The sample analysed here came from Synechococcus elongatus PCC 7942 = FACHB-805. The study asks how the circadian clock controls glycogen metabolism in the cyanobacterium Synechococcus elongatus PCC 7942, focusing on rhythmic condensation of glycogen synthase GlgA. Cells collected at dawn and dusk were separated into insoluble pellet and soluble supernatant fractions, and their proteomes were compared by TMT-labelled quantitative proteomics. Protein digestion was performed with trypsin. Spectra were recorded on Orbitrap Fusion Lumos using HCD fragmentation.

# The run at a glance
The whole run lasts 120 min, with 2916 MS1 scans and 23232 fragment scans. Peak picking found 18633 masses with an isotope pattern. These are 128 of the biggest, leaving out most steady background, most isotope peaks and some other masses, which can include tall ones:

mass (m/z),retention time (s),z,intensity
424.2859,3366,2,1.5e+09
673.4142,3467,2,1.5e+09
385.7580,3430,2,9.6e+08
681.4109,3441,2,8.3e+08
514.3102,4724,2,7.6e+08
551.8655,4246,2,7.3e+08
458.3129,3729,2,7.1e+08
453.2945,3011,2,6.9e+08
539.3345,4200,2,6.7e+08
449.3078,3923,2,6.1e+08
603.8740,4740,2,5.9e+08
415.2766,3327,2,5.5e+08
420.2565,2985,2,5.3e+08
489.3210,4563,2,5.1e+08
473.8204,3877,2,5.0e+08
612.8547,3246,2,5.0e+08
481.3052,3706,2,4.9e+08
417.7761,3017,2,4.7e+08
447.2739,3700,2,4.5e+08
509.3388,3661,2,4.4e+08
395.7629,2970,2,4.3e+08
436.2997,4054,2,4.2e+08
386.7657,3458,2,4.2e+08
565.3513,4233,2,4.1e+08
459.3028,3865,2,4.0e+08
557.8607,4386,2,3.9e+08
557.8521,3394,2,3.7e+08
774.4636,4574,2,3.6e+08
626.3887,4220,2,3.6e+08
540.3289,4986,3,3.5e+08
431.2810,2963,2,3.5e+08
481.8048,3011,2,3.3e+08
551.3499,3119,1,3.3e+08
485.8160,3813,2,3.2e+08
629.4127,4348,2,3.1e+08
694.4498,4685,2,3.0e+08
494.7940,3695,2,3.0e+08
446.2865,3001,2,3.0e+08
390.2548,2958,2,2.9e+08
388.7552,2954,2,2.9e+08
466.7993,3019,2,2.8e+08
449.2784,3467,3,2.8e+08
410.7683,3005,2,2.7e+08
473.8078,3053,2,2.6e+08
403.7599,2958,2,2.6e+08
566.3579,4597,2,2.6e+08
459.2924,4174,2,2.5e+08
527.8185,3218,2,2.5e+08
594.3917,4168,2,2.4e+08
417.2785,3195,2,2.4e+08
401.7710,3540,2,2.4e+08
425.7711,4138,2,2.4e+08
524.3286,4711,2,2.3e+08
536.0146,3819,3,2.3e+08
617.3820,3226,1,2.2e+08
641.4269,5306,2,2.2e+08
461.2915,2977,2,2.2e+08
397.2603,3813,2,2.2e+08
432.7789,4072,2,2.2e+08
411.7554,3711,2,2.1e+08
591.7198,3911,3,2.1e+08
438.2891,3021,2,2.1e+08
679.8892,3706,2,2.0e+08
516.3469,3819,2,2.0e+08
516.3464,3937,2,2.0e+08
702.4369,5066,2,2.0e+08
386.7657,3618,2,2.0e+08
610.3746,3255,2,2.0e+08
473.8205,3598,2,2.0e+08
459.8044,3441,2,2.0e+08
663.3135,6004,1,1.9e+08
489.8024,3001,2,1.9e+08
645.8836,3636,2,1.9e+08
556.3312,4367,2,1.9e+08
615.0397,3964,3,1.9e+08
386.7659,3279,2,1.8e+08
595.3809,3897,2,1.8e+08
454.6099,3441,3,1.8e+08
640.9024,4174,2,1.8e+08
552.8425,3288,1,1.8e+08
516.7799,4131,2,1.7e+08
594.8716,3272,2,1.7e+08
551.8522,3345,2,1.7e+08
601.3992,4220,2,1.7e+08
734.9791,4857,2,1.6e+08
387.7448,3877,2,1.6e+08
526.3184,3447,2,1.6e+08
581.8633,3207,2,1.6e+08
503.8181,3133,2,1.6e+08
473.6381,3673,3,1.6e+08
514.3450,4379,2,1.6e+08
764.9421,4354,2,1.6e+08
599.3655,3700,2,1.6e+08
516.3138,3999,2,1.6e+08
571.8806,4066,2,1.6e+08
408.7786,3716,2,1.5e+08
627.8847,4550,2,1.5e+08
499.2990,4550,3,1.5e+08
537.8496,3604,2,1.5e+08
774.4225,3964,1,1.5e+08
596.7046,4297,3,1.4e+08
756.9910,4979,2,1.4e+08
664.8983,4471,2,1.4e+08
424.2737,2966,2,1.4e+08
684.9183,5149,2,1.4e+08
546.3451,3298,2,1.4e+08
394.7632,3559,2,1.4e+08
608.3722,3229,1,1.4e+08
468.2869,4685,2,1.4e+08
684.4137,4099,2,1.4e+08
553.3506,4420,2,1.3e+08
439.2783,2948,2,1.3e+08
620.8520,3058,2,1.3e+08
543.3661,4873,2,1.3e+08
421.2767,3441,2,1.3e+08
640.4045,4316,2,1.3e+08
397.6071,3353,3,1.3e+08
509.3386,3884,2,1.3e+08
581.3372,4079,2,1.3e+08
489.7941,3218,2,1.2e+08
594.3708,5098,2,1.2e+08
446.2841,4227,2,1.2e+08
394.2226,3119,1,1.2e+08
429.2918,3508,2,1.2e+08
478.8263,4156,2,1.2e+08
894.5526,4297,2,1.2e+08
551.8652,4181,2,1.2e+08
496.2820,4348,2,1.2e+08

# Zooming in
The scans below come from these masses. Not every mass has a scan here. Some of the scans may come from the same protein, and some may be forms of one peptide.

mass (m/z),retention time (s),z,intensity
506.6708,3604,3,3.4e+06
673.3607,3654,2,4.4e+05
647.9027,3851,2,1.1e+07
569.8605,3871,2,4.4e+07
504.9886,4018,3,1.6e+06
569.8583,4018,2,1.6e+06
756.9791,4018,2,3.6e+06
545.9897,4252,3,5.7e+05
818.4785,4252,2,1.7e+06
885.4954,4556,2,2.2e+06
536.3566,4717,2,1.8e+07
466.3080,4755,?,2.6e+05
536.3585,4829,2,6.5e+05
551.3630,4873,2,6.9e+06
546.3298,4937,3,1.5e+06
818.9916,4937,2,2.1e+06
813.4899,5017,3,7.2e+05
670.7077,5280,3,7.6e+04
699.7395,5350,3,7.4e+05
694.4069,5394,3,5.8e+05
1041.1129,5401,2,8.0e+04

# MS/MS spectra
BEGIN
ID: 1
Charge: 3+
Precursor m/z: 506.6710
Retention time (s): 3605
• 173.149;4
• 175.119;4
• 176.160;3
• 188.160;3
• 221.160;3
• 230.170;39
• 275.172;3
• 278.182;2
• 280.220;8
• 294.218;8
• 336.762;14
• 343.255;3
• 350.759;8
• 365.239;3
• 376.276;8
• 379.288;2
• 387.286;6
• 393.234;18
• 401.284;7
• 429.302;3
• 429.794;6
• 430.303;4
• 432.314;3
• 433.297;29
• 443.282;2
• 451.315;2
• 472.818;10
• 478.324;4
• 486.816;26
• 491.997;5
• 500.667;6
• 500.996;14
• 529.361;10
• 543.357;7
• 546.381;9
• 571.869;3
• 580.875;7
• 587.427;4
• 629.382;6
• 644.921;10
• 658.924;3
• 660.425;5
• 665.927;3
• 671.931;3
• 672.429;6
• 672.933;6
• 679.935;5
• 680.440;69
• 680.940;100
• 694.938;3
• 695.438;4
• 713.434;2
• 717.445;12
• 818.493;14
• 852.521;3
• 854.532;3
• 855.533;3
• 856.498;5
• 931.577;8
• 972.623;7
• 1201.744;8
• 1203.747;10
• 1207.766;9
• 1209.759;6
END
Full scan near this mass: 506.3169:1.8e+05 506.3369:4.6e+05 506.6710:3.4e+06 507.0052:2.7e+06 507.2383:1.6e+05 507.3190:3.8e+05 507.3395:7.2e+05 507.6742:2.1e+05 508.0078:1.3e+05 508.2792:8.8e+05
Annotation:
- y1, 376.276
- y2, 433.297
- y3, 546.381
- y4, 660.425
- y5, 717.445
- y6, 818.493
- y7, 931.577
- b1, 587.427
- b1^2, 294.218
- b2^2, 350.759
- b3^2, 401.284
- b4^2, 429.794
- b5, 972.623
- b5^2, 486.816
- b6^2, 543.357
- b7^2, 571.869
- precursor-H2O^3, 500.667
- precursor-NH3^3, 500.996
- cleaved tag, 230.170
- b4^2+i, 430.303
Likeliest peptide: [+229.1629]-K[+229.1629]ITGNIGK[+229.1629]
Match confidence: very high, 99%
Also possible: none in contention
From: Protein RecA (recA, Q31RD9)

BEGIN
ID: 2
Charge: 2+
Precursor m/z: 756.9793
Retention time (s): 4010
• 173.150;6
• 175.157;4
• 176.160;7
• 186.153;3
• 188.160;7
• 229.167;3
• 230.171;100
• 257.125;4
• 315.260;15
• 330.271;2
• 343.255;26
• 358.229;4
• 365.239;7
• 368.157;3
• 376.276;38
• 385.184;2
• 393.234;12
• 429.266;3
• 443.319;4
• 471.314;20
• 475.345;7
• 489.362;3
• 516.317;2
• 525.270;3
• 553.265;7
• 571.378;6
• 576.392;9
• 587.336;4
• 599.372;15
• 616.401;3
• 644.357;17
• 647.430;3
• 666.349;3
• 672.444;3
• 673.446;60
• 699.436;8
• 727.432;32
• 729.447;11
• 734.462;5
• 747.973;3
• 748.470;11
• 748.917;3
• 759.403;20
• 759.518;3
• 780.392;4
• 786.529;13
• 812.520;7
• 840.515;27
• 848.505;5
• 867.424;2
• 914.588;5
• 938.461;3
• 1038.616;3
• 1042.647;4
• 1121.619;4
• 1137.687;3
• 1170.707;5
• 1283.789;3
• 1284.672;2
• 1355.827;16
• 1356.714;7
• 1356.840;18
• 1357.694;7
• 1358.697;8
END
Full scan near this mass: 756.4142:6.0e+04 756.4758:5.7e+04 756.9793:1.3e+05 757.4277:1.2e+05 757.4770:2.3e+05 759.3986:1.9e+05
Annotation:
- y1, 376.276
- y2, 475.345
- y3, 576.392
- y4, 673.446
- y5, 786.529
- y6, 914.588
- y7, 1042.647
- y8, 1170.707
- b1, 343.255
- b2, 471.314
- b3, 599.372
- b4, 727.432
- b5, 840.515
- b7, 1038.616
- b8, 1137.687
- a1, 315.260
- a2, 443.319
- a3, 571.378
- a4, 699.436
- a5, 812.520
- precursor-H2O^2, 747.973
- precursor-NH3^2, 748.470
- internal-QQ, 257.125
- internal-QQQ, 385.184
- cleaved tag, 230.171
Likeliest peptide: [+229.1629]-LQQQLPTVK[+229.1629]
Match confidence: very high, 99%
Also possible: none in contention
From: Anhydro-N-acetylmuramic acid kinase (anmK, Q31P96)
Apparently also in the isolation window: [+229.1629]-YC[+57.0215]LNSASLK[+229.1629] (2+), giving y2 489.362, b2 553.265, y4 647.430, b3 666.349, y5 734.462, b4 780.392, y6 848.505, b5 867.424, b6 938.461, y8 1121.619

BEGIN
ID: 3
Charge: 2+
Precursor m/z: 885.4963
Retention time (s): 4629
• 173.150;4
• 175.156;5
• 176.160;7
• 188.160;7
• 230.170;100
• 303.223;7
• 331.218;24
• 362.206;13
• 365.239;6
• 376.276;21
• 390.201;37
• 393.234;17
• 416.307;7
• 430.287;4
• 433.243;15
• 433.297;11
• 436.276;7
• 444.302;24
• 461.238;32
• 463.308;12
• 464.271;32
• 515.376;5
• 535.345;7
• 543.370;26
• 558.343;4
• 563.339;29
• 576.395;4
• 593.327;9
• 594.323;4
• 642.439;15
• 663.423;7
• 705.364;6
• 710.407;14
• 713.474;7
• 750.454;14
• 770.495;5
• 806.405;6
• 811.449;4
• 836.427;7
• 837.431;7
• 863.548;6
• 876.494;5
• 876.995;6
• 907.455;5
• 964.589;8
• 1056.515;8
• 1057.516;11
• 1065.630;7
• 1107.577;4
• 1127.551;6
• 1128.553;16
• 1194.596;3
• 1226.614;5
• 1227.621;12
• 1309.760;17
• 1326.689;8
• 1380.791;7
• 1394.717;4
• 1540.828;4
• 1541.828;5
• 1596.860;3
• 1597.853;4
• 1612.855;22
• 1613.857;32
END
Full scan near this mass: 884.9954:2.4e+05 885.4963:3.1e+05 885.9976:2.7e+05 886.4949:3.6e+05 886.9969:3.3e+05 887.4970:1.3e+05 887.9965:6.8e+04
Annotation:
- y1, 376.276
- y2, 463.308
- y3, 576.395
- y4, 663.423
- y5, 750.454
- y6, 863.548
- y7, 964.589
- y8, 1065.630
- y10, 1309.760
- y11, 1380.791
- b1, 390.201
- b2, 461.238
- b4, 705.364
- b5, 806.405
- b6, 907.455
- b8, 1107.577
- b9, 1194.596
- b11, 1394.717
- a1, 362.206
- a2, 433.243
- precursor-H2O^2, 876.494
- precursor-NH3^2, 876.995
- cleaved tag, 230.170
Likeliest peptide: [+229.1629]-C[+57.0215]APFTTLSSLSK[+229.1629]
Match confidence: very high, 99%
Also possible: none in contention
From: Triosephosphate isomerase (tpiA, Q31NS8)

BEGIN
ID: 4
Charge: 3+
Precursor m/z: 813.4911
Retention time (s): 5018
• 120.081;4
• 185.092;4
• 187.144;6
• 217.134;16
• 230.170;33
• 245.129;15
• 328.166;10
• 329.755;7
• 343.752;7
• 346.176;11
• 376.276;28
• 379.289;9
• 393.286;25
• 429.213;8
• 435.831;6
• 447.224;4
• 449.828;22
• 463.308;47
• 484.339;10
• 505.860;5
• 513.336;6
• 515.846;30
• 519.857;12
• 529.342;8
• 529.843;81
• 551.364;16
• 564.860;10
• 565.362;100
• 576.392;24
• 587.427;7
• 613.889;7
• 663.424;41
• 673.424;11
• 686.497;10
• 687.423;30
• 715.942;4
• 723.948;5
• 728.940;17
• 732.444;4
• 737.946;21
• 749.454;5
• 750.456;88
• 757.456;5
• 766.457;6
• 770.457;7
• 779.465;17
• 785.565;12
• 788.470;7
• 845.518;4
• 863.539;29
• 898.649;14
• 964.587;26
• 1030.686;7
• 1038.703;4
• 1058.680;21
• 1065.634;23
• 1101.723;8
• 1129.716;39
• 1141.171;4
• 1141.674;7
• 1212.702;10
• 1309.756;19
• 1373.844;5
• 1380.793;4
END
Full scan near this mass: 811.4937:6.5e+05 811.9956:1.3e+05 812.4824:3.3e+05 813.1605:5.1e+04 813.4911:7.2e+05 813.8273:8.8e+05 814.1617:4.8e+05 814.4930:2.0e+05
Compared with scan 3, this peptide measures about 668.47 Da heavier. The peaks in common include scan 3's y3, y4, y5, y6, y7, y8, y10 and y11. Shifted by that mass: that scan's b1 to 1058.680 (b5 here), b2 to 1129.716 (b6 here), b4 to 1373.844 (b8 here).
Annotation:
- y1, 376.276
- y2, 463.308
- y3, 576.392
- y4, 663.424
- y5, 750.456
- y6, 863.539
- y7, 964.587
- y8, 1065.634
- y9, 1212.702
- y10, 1309.756
- y11, 1380.793
- b1, 587.427
- b2, 686.497
- b2^2, 343.752
- b3, 785.565
- b3^2, 393.286
- b4, 898.649
- b4^2, 449.828
- b5, 1058.680
- b5^2, 529.843
- b6, 1129.716
- b6^2, 565.362
- b7^2, 613.889
- b8, 1373.844
- b8^2, 687.423
- b9^2, 737.946
- b10^2, 788.470
- y5-H2O, 732.444
- b9-H2O^2, 728.940
- b10-H2O^2, 779.465
- a5, 1030.686
- a6, 1101.723
- internal-PF-CO, 217.134
- internal-PF, 245.129
- internal-PFT-H2O, 328.166
- internal-PFT, 346.176
- internal-PFTT, 447.224
- imm. F, 120.081
- cleaved tag, 230.170
Likeliest peptide: [+229.1629]-K[+229.1629]VVLC[+57.0215]APFTTLSSLSK[+229.1629]
Match confidence: very high, 99%
Also possible: none in contention
From: Triosephosphate isomerase (tpiA, Q31NS8)

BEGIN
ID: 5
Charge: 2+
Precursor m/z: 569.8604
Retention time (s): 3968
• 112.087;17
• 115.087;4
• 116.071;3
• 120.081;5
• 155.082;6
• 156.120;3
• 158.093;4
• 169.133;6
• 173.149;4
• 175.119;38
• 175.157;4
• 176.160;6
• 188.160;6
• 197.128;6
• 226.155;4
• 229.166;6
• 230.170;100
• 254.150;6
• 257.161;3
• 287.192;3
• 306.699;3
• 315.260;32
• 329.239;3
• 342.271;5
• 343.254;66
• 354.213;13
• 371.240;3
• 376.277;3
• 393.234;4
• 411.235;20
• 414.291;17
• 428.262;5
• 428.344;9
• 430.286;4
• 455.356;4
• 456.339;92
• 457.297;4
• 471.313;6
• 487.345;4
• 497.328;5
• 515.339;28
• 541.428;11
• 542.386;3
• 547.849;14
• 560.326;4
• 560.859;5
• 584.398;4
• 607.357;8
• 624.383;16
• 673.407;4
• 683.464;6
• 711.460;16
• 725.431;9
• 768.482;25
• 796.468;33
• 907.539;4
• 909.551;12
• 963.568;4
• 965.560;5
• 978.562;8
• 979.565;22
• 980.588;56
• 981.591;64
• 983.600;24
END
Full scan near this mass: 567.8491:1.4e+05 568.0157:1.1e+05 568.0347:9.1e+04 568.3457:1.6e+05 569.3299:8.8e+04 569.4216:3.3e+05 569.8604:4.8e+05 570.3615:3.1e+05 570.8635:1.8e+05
Annotation:
- y1, 175.119
- y3, 371.240
- y4, 428.262
- y6, 624.383
- y7, 725.431
- y8, 796.468
- b1, 343.254
- b2, 414.291
- b3, 515.339
- b5, 711.460
- b6, 768.482
- y1-NH3, 158.093
- y2-NH3, 257.161
- y3-NH3, 354.213
- y4-NH3, 411.235
- y6-NH3, 607.357
- b3-H2O, 497.328
- a1, 315.260
- a3, 487.345
- a5, 683.464
- precursor-H2O^2, 560.859
- internal-PVG, 254.150
- imm. R-NH3, 112.087
- cleaved tag, 230.170
Likeliest peptide: [+229.1629]-IATPVGPVR
Match confidence: very high, 99%
Also possible: none in contention
From: Outer envelope membrane protein (Synpcc7942_0928, Q31PR1)

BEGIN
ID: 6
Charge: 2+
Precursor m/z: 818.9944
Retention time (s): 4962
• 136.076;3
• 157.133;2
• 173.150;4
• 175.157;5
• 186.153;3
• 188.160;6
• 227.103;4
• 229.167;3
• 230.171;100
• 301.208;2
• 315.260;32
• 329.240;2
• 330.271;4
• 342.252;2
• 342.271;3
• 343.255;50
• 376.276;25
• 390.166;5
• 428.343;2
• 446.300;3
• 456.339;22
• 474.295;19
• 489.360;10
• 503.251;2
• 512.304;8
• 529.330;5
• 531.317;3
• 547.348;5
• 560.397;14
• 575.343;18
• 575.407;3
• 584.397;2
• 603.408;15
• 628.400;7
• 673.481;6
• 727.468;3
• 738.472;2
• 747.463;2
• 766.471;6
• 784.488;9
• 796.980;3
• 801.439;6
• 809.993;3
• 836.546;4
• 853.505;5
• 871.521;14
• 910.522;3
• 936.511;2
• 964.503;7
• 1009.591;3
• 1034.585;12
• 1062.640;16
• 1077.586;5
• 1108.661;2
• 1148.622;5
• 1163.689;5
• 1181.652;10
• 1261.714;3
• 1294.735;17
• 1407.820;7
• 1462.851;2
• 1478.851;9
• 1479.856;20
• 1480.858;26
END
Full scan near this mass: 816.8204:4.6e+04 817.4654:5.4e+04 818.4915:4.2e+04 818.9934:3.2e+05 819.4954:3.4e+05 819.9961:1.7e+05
Annotation:
- y1, 376.276
- y2, 489.360
- y3, 560.397
- y4, 673.481
- y5, 836.546
- y7, 1062.640
- y8, 1163.689
- y9, 1294.735
- b1, 343.255
- b2, 474.295
- b3, 575.343
- b5, 801.439
- b6, 964.503
- b7, 1077.586
- b8, 1148.622
- b9, 1261.714
- a1, 315.260
- a2, 446.300
- a3, 547.348
- a6, 936.511
- precursor-H2O^2, 809.993
- internal-PE, 227.103
- internal-PEY, 390.166
- internal-PEYI, 503.251
- imm. Y, 136.076
- cleaved tag, 230.171
Likeliest peptide: [+229.1629]-LMTPEYIALK[+229.1629]
Match confidence: very high, 99%
Also possible: none in contention
From: Magnesium transporter MgtE (Synpcc7942_1269, Q31NS0)

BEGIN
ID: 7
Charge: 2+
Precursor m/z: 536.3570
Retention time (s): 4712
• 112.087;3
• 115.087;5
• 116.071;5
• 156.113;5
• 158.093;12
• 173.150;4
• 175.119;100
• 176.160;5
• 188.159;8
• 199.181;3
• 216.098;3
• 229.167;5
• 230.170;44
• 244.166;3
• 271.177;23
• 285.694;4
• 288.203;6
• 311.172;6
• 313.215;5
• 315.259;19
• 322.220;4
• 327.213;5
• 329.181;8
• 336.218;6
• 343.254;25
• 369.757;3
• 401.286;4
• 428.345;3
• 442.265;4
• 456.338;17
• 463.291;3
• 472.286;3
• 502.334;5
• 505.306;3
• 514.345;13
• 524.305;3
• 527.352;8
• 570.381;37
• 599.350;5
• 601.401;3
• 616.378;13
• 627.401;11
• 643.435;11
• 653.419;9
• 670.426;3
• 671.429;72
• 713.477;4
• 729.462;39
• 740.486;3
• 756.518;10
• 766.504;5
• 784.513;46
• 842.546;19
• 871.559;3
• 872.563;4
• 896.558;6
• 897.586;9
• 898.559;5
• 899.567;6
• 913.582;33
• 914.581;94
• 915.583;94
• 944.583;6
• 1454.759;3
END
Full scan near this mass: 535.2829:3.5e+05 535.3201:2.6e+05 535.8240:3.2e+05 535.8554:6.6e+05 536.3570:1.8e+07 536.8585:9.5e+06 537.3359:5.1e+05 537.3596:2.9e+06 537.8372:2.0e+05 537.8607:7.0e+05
Annotation:
- y1, 175.119
- y2, 288.203
- y3, 401.286
- y4, 502.334
- y5, 616.378
- y6, 729.462
- b1, 343.254
- b2, 456.338
- b3, 570.381
- b4, 671.429
- b5, 784.513
- y1-NH3, 158.093
- y2-NH3, 271.177
- y5-NH3, 599.350
- b4-H2O, 653.419
- b5-H2O, 766.504
- a1, 315.259
- a2, 428.345
- a4, 643.435
- a5, 756.518
- precursor-H2O^2, 527.352
- internal-NT, 216.098
- internal-LNT-H2O, 311.172
- internal-LNT, 329.181
- internal-LNTL, 442.265
- imm. R-NH3, 112.087
- cleaved tag, 230.170
Likeliest peptide: [+229.1629]-LLNTLIR
Match confidence: very high, 98%
Also possible: none in contention
From: UvrABC system protein A (uvrA, Q31PZ0)

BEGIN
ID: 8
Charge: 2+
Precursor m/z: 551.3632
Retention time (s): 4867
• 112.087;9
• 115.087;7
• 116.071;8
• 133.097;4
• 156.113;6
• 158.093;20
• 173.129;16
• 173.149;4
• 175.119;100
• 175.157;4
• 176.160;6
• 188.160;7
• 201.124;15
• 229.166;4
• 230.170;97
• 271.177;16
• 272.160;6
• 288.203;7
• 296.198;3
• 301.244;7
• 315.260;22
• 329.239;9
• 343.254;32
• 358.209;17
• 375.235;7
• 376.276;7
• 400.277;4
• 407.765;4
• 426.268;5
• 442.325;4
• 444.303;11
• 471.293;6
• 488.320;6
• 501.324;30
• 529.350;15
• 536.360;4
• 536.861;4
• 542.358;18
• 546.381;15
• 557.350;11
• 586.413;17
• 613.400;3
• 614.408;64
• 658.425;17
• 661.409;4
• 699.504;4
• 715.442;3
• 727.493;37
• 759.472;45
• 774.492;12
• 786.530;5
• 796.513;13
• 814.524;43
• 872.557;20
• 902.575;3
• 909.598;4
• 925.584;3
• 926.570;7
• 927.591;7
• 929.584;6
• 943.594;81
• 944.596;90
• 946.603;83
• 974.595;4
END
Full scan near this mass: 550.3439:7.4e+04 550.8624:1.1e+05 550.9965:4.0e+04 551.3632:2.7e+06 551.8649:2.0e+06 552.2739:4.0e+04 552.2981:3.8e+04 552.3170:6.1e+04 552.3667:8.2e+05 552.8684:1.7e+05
Annotation:
- y1, 175.119
- y2, 288.203
- y3, 375.235
- y4, 488.320
- y6, 658.425
- y7, 759.472
- b1, 343.254
- b2, 444.303
- b3, 501.324
- b4, 614.408
- b5, 727.493
- b6, 814.524
- y1-NH3, 158.093
- y2-NH3, 271.177
- y3-NH3, 358.209
- y4-NH3, 471.293
- b6-H2O, 796.513
- b7-H2O, 909.598
- a1, 315.260
- a4, 586.413
- a5, 699.504
- a6, 786.530
- precursor-H2O^2, 542.358
- internal-LS-CO, 173.129
- internal-LS, 201.124
- internal-TGI, 272.160
- imm. R-NH3, 112.087
- cleaved tag, 230.170
Likeliest peptide: [+229.1629]-LTGILSLR
Match confidence: very high, 99%
Also possible: none in contention
From: Magnesium transporter MgtE (Synpcc7942_1269, Q31NS0)

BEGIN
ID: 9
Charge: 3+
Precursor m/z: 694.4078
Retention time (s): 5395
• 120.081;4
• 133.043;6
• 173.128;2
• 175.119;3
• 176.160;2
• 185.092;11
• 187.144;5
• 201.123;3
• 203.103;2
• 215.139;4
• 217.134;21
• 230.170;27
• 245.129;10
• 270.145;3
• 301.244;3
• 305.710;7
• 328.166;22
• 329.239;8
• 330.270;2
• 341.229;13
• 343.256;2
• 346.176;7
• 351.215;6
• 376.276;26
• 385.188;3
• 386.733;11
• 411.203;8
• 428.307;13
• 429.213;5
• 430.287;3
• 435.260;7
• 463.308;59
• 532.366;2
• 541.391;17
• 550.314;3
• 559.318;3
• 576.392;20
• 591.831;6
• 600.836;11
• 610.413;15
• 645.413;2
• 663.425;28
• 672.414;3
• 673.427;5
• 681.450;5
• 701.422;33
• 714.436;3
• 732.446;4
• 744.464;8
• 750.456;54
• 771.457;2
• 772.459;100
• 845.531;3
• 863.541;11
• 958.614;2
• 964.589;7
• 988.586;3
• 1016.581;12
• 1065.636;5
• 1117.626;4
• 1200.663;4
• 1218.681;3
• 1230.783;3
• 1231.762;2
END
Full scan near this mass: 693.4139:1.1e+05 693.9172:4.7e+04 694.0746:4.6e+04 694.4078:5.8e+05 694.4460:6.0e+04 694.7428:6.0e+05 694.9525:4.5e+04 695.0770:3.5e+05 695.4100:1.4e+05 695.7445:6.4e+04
Against scan 3, this peptide measures about 311.22 Da heavier. The peaks in common include scan 3's y1, y2, y3, y4, y5, y6, y7 and y8. Shifted by that mass: scan 3's b1 to 701.422 (b4 here), b2 to 772.459 (b5 here), b4 to 1016.581 (b7 here), b5 to 1117.626 (b8 here), b6 to 1218.681 (b9 here).
Annotation:
- y1, 376.276
- y2, 463.308
- y3, 576.392
- y4, 663.425
- y5, 750.456
- y6, 863.541
- y7, 964.589
- y8, 1065.636
- b1, 329.239
- b2, 428.307
- b3, 541.391
- b4, 701.422
- b5, 772.459
- b7, 1016.581
- b8, 1117.626
- b9, 1218.681
- y4-H2O, 645.413
- y5-H2O, 732.446
- y6-H2O, 845.531
- b9-H2O, 1200.663
- a1, 301.244
- a4, 673.427
- a5, 744.464
- a7, 988.586
- internal-LS-CO, 173.128
- internal-TT-H2O, 185.092
- internal-TL-CO, 187.144
- internal-LS, 201.123
- internal-TT, 203.103
- internal-TL, 215.139
- internal-PF-CO, 217.134
- internal-PF, 245.129
- internal-PFT-H2O, 328.166
- internal-PFT, 346.176
- imm. F, 120.081
- imm. C(cam), 133.043
- cleaved tag, 230.170
Likeliest peptide: [+229.1629]-VVLC[+57.0215]APFTTLSSLSK[+229.1629]
Match confidence: very high, 99%
Also possible: none in contention
From: Triosephosphate isomerase (tpiA, Q31NS8)

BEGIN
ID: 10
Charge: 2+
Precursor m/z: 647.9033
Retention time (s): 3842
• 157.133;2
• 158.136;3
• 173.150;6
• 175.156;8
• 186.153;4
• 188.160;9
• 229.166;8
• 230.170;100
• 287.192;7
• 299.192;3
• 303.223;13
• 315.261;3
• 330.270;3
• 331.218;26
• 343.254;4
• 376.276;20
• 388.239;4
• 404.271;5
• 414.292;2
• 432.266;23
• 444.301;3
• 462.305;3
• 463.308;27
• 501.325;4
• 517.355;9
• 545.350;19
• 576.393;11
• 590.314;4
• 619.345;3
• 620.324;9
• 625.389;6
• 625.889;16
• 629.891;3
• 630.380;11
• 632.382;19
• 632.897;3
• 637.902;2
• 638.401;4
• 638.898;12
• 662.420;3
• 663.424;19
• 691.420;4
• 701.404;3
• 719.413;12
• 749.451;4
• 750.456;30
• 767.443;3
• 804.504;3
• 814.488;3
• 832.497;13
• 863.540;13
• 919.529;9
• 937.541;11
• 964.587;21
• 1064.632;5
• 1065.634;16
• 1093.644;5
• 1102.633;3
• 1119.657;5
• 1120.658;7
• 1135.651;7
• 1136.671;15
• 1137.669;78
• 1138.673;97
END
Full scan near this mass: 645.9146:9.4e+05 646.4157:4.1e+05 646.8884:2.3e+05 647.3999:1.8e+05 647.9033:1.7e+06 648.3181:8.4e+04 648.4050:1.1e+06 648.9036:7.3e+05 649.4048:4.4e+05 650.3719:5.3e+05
Relative to scan 3, this peptide measures about 475.19 Da lighter. The peaks in common include that scan's y1, y2, y3, y4, y5, y6 and y7. Moved by the same mass: that scan's b5 to 331.218 (b1 here), b6 to 432.266 (b2 here), b8 to 632.382 (b4 here), b9 to 719.413 (b5 here), b11 to 919.529 (b7 here).
Annotation:
- y1, 376.276
- y2, 463.308
- y3, 576.393
- y4, 663.424
- y5, 750.456
- y6, 863.540
- y7, 964.587
- b1, 331.218
- b2, 432.266
- b3, 545.350
- b4, 632.382
- b5, 719.413
- b6, 832.497
- b7, 919.529
- b5-H2O, 701.404
- b6-H2O, 814.488
- a1, 303.223
- a2, 404.271
- a3, 517.355
- a5, 691.420
- a6, 804.504
- precursor-H2O^2, 638.898
- cleaved tag, 230.170
Likeliest peptide: [+229.1629]-TTLSSLSK[+229.1629]
Match confidence: very high, 99%
Also possible: none in contention
From: Triosephosphate isomerase (tpiA, Q31NS8)

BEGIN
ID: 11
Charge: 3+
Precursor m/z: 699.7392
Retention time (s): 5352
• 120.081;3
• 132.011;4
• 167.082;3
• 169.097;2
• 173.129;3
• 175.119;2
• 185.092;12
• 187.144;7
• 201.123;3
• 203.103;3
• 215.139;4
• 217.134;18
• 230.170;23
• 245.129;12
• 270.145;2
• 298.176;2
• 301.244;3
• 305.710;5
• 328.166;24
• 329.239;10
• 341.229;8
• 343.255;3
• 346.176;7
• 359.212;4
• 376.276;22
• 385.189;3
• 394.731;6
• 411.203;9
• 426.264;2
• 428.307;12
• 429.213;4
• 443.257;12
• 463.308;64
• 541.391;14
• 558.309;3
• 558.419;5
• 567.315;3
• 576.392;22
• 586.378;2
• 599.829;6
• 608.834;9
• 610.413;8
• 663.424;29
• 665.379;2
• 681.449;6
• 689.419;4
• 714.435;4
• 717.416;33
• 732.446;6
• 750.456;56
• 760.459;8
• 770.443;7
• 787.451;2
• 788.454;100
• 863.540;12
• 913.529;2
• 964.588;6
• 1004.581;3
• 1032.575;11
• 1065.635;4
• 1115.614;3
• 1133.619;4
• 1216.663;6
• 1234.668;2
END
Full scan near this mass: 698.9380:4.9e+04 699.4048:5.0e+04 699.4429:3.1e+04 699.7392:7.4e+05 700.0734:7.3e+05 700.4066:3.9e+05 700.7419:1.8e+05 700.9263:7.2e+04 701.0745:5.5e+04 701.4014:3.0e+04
Annotation: none
Likeliest peptide: unassigned

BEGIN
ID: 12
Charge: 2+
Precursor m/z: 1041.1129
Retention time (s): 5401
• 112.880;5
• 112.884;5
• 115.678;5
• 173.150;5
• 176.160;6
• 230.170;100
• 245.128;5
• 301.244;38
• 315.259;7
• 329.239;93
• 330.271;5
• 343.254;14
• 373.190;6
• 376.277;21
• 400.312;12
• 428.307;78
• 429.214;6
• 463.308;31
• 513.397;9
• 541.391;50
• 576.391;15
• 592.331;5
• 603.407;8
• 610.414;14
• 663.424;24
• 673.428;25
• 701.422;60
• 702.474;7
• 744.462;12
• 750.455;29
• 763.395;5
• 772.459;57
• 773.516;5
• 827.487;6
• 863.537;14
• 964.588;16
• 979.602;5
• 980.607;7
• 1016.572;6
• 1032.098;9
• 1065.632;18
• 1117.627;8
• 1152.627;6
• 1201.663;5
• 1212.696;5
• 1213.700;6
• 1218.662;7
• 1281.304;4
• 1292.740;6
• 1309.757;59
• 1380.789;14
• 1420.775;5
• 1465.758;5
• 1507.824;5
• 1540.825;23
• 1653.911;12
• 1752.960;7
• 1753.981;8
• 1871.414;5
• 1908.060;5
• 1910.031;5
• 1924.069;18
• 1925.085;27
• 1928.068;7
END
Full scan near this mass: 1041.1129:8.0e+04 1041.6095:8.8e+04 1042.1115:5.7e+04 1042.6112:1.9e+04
The same neutral mass as scan 9, in a different charge state and at about the same time. The peaks in common include scan 9's y1, y2, y3, y4, y5, y6, y7 and y8.
Annotation:
- y1, 376.277
- y2, 463.308
- y3, 576.391
- y4, 663.424
- y5, 750.455
- y6, 863.537
- y7, 964.588
- y8, 1065.632
- y9, 1212.696
- y10, 1309.757
- y11, 1380.789
- y12, 1540.825
- y13, 1653.911
- y14, 1752.960
- b1, 329.239
- b2, 428.307
- b3, 541.391
- b4, 701.422
- b5, 772.459
- b7, 1016.572
- b8, 1117.627
- y10-NH3, 1292.740
- a1, 301.244
- a2, 400.312
- a3, 513.397
- a4, 673.428
- a5, 744.462
- precursor-H2O^2, 1032.098
- internal-PF, 245.128
- internal-VLC[+57.0215], 373.190
- cleaved tag, 230.170
- y9+i, 1213.700
- y14+i, 1753.981
Likeliest peptide: [+229.1629]-VVLC[+57.0215]APFTTLSSLSK[+229.1629]
Match confidence: high, 90%
Also possible: none in contention
From: Triosephosphate isomerase (tpiA, Q31NS8)

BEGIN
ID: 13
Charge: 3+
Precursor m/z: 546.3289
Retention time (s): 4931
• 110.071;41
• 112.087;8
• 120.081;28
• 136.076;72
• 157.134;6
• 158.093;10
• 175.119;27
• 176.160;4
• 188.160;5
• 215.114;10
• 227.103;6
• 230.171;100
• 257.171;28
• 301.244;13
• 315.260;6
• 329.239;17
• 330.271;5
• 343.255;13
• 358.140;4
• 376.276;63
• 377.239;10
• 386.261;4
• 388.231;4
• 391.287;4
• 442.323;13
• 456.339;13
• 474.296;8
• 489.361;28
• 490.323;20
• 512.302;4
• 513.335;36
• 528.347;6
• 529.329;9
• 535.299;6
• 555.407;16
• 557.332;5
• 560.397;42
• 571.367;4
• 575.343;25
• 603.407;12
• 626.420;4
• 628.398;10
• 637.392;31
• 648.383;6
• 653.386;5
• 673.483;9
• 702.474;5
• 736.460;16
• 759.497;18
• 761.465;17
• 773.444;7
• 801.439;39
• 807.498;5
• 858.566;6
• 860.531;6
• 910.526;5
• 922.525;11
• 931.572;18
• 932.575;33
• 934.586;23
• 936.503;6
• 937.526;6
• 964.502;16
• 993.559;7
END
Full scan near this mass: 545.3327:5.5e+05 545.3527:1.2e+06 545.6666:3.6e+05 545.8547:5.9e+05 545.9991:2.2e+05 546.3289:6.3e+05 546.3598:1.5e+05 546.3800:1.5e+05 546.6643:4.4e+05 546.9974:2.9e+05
The same neutral mass as scan 6, at another charge. The peaks in common include that scan's b2, b3, b5, b6, y1, y2, y3 and y4.
Annotation:
- y1, 376.276
- y2, 489.361
- y3, 560.397
- y4, 673.483
- b1, 343.255
- b2, 474.296
- b3, 575.343
- b5, 801.439
- b6, 964.502
- b3-H2O, 557.332
- a1, 315.260
- a5, 773.444
- a6, 936.503
- imm. Y, 136.076
- cleaved tag, 230.171
Likeliest peptide: [+229.1629]-LMTPEYIALK[+229.1629]
Match confidence: very high, 99%
Also possible: none in contention
From: Magnesium transporter MgtE (Synpcc7942_1269, Q31NS0)

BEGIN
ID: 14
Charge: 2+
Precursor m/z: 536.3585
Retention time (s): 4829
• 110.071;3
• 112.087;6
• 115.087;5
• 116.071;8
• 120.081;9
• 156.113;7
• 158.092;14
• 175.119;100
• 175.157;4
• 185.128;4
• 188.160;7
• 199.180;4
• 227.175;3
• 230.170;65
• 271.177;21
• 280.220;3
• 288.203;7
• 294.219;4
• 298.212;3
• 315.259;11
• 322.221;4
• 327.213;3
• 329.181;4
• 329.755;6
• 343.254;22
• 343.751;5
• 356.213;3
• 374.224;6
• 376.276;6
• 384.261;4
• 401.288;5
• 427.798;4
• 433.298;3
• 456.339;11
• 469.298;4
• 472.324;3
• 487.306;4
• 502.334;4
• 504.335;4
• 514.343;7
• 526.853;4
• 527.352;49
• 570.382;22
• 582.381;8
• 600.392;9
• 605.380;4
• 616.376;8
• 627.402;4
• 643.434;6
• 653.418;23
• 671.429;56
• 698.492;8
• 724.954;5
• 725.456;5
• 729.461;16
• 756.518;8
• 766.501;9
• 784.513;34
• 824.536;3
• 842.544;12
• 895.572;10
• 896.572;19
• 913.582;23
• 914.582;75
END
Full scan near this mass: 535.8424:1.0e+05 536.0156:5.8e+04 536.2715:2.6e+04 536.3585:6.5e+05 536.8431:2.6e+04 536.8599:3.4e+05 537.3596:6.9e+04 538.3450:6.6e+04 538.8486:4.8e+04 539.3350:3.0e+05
The same precursor as scan 7, but 2 min later. The peaks in common include that scan's b4, b5, y1, y2, y3, y4, y5 and y6.
Annotation:
- y1, 175.119
- y2, 288.203
- y3, 401.288
- y4, 502.334
- y5, 616.376
- y6, 729.461
- b1, 343.254
- b2, 456.339
- b3, 570.382
- b4, 671.429
- b5, 784.513
- y1-NH3, 158.092
- y2-NH3, 271.177
- y3-NH3, 384.261
- b4-H2O, 653.418
- b5-H2O, 766.501
- a1, 315.259
- a4, 643.434
- a5, 756.518
- precursor-H2O^2, 527.352
- internal-LI-CO, 199.180
- internal-LI, 227.175
- internal-LNT, 329.181
- imm. R-NH3, 112.087
- cleaved tag, 230.170
Likeliest peptide: [+229.1629]-LLNTLIR
Match confidence: high, 95%
Also possible: none in contention
From: UvrABC system protein A (uvrA, Q31PZ0)

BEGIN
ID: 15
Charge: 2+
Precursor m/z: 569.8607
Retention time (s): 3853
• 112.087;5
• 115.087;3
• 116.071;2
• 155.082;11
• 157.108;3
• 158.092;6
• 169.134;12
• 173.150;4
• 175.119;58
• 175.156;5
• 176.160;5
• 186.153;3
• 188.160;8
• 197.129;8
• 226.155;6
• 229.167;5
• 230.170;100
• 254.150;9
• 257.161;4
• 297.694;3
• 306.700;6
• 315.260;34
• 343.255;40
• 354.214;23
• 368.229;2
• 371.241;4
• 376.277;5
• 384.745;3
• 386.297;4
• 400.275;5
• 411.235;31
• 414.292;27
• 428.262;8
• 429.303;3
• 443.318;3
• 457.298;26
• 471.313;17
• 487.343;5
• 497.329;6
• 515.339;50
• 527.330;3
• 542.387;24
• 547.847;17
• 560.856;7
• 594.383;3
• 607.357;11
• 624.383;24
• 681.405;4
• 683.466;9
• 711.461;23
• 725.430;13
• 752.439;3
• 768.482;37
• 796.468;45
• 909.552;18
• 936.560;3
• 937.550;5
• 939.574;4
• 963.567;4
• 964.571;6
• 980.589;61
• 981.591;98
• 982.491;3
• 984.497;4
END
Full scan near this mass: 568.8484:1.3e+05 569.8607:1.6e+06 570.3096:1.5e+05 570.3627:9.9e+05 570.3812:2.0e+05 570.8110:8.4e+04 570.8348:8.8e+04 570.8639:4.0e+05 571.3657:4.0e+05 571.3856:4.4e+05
The same precursor as scan 5, but 2 min earlier. The peaks in common include scan 5's b5, b6, y1, y3, y4, y6, y7 and y8.
Annotation:
- y1, 175.119
- y3, 371.241
- y4, 428.262
- y5, 527.330
- y6, 624.383
- y7, 725.430
- y8, 796.468
- b1, 343.255
- b2, 414.292
- b3, 515.339
- b5, 711.461
- b6, 768.482
- y1-H2O, 157.108
- y1-NH3, 158.092
- y2-NH3, 257.161
- y3-NH3, 354.214
- y4-NH3, 411.235
- y6-NH3, 607.357
- b3-H2O, 497.329
- b4-H2O, 594.383
- a1, 315.260
- a2, 386.297
- a3, 487.343
- a5, 683.466
- precursor-H2O^2, 560.856
- internal-GP, 155.082
- internal-PV-CO, 169.134
- internal-PV, 197.129
- internal-PVG, 254.150
- imm. R-NH3, 112.087
- cleaved tag, 230.170
Likeliest peptide: [+229.1629]-IATPVGPVR
Match confidence: very high, 99%
Also possible: none in contention
From: Outer envelope membrane protein (Synpcc7942_0928, Q31PR1)

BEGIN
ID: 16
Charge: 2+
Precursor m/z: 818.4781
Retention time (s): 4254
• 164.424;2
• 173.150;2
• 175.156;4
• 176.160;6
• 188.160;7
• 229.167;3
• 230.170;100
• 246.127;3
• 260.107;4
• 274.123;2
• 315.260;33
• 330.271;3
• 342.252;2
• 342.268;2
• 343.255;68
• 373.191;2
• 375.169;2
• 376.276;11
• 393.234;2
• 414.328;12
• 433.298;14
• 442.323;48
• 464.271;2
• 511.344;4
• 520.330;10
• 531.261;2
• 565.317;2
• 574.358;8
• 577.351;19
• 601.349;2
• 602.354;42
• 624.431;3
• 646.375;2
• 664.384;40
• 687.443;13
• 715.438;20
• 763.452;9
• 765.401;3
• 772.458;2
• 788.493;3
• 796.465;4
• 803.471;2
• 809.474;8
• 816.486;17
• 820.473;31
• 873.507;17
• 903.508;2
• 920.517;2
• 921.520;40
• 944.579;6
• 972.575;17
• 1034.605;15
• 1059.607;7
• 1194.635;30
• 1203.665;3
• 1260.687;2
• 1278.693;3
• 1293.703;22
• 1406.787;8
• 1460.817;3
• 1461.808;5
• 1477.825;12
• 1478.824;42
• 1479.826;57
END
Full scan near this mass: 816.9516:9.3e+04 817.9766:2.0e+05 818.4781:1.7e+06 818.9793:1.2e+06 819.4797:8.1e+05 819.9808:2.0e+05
Annotation:
- y1, 376.276
- y2, 433.298
- y3, 520.330
- y4, 577.351
- y5, 664.384
- y6, 763.452
- y7, 820.473
- y8, 921.520
- y9, 1034.605
- y10, 1194.635
- y11, 1293.703
- b1, 343.255
- b2, 442.323
- b3, 602.354
- b4, 715.438
- b5, 816.486
- b6, 873.507
- b7, 972.575
- b8, 1059.607
- b10, 1203.665
- b11, 1260.687
- y5-H2O, 646.375
- y8-H2O, 903.508
- a1, 315.260
- a2, 414.328
- a3, 574.358
- a4, 687.443
- a5, 788.493
- a7, 944.579
- precursor-H2O^2, 809.474
- internal-C[+57.0215]I-CO, 246.127
- internal-VC[+57.0215], 260.107
- internal-C[+57.0215]I, 274.123
- internal-VC[+57.0215]I, 373.191
- internal-C[+57.0215]IT, 375.169
- cleaved tag, 230.170
Likeliest peptide: [+229.1629]-LVC[+57.0215]ITGVSGSGK[+229.1629]
Match confidence: very high, 99%
Also possible: none in contention
From: UvrABC system protein A (uvrA, Q31PZ0)

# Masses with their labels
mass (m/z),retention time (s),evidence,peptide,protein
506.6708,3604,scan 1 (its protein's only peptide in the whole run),[+229.1629]-K[+229.1629]ITGNIGK[+229.1629],recA (rests on one peptide)
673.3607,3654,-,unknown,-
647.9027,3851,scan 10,[+229.1629]-TTLSSLSK[+229.1629],tpiA
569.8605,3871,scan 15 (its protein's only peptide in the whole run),[+229.1629]-IATPVGPVR,Outer envelope membrane protein (Q31PR1) (rests on one peptide)
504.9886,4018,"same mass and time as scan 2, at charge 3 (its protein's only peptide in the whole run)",[+229.1629]-LQQQLPTVK[+229.1629],anmK (rests on one peptide)
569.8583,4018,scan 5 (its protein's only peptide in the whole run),[+229.1629]-IATPVGPVR,Outer envelope membrane protein (Q31PR1) (rests on one peptide)
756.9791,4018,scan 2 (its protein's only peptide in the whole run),[+229.1629]-LQQQLPTVK[+229.1629],anmK (rests on one peptide)
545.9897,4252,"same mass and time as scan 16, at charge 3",[+229.1629]-LVC[+57.0215]ITGVSGSGK[+229.1629],uvrA
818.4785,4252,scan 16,[+229.1629]-LVC[+57.0215]ITGVSGSGK[+229.1629],uvrA
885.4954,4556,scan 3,[+229.1629]-C[+57.0215]APFTTLSSLSK[+229.1629],tpiA
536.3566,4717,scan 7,[+229.1629]-LLNTLIR,uvrA
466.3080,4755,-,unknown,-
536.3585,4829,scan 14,[+229.1629]-LLNTLIR,uvrA
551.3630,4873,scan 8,[+229.1629]-LTGILSLR,Magnesium transporter MgtE (Q31NS0)
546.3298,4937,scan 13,[+229.1629]-LMTPEYIALK[+229.1629],Magnesium transporter MgtE (Q31NS0)
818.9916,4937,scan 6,[+229.1629]-LMTPEYIALK[+229.1629],Magnesium transporter MgtE (Q31NS0)
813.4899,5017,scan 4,[+229.1629]-K[+229.1629]VVLC[+57.0215]APFTTLSSLSK[+229.1629],tpiA
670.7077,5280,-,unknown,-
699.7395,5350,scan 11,unknown,-
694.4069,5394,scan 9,[+229.1629]-VVLC[+57.0215]APFTTLSSLSK[+229.1629],tpiA
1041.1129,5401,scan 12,[+229.1629]-VVLC[+57.0215]APFTTLSSLSK[+229.1629],tpiA

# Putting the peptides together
- Scans 3, 4, 9, 10 and 12: 4 peptides of Triosephosphate isomerase (tpiA, Q31NS8). These scans cover residues 59-74 of its 263 residues.
- Scans 6, 8 and 13: 2 peptides of Magnesium transporter MgtE (Synpcc7942_1269, Q31NS0). These scans cover residues 151-160 and 194-201 of its 465 residues.
- Scans 7, 14 and 16: 2 peptides of UvrABC system protein A (uvrA, Q31PZ0). These scans cover residues 585-591 and 692-703 of its 1003 residues.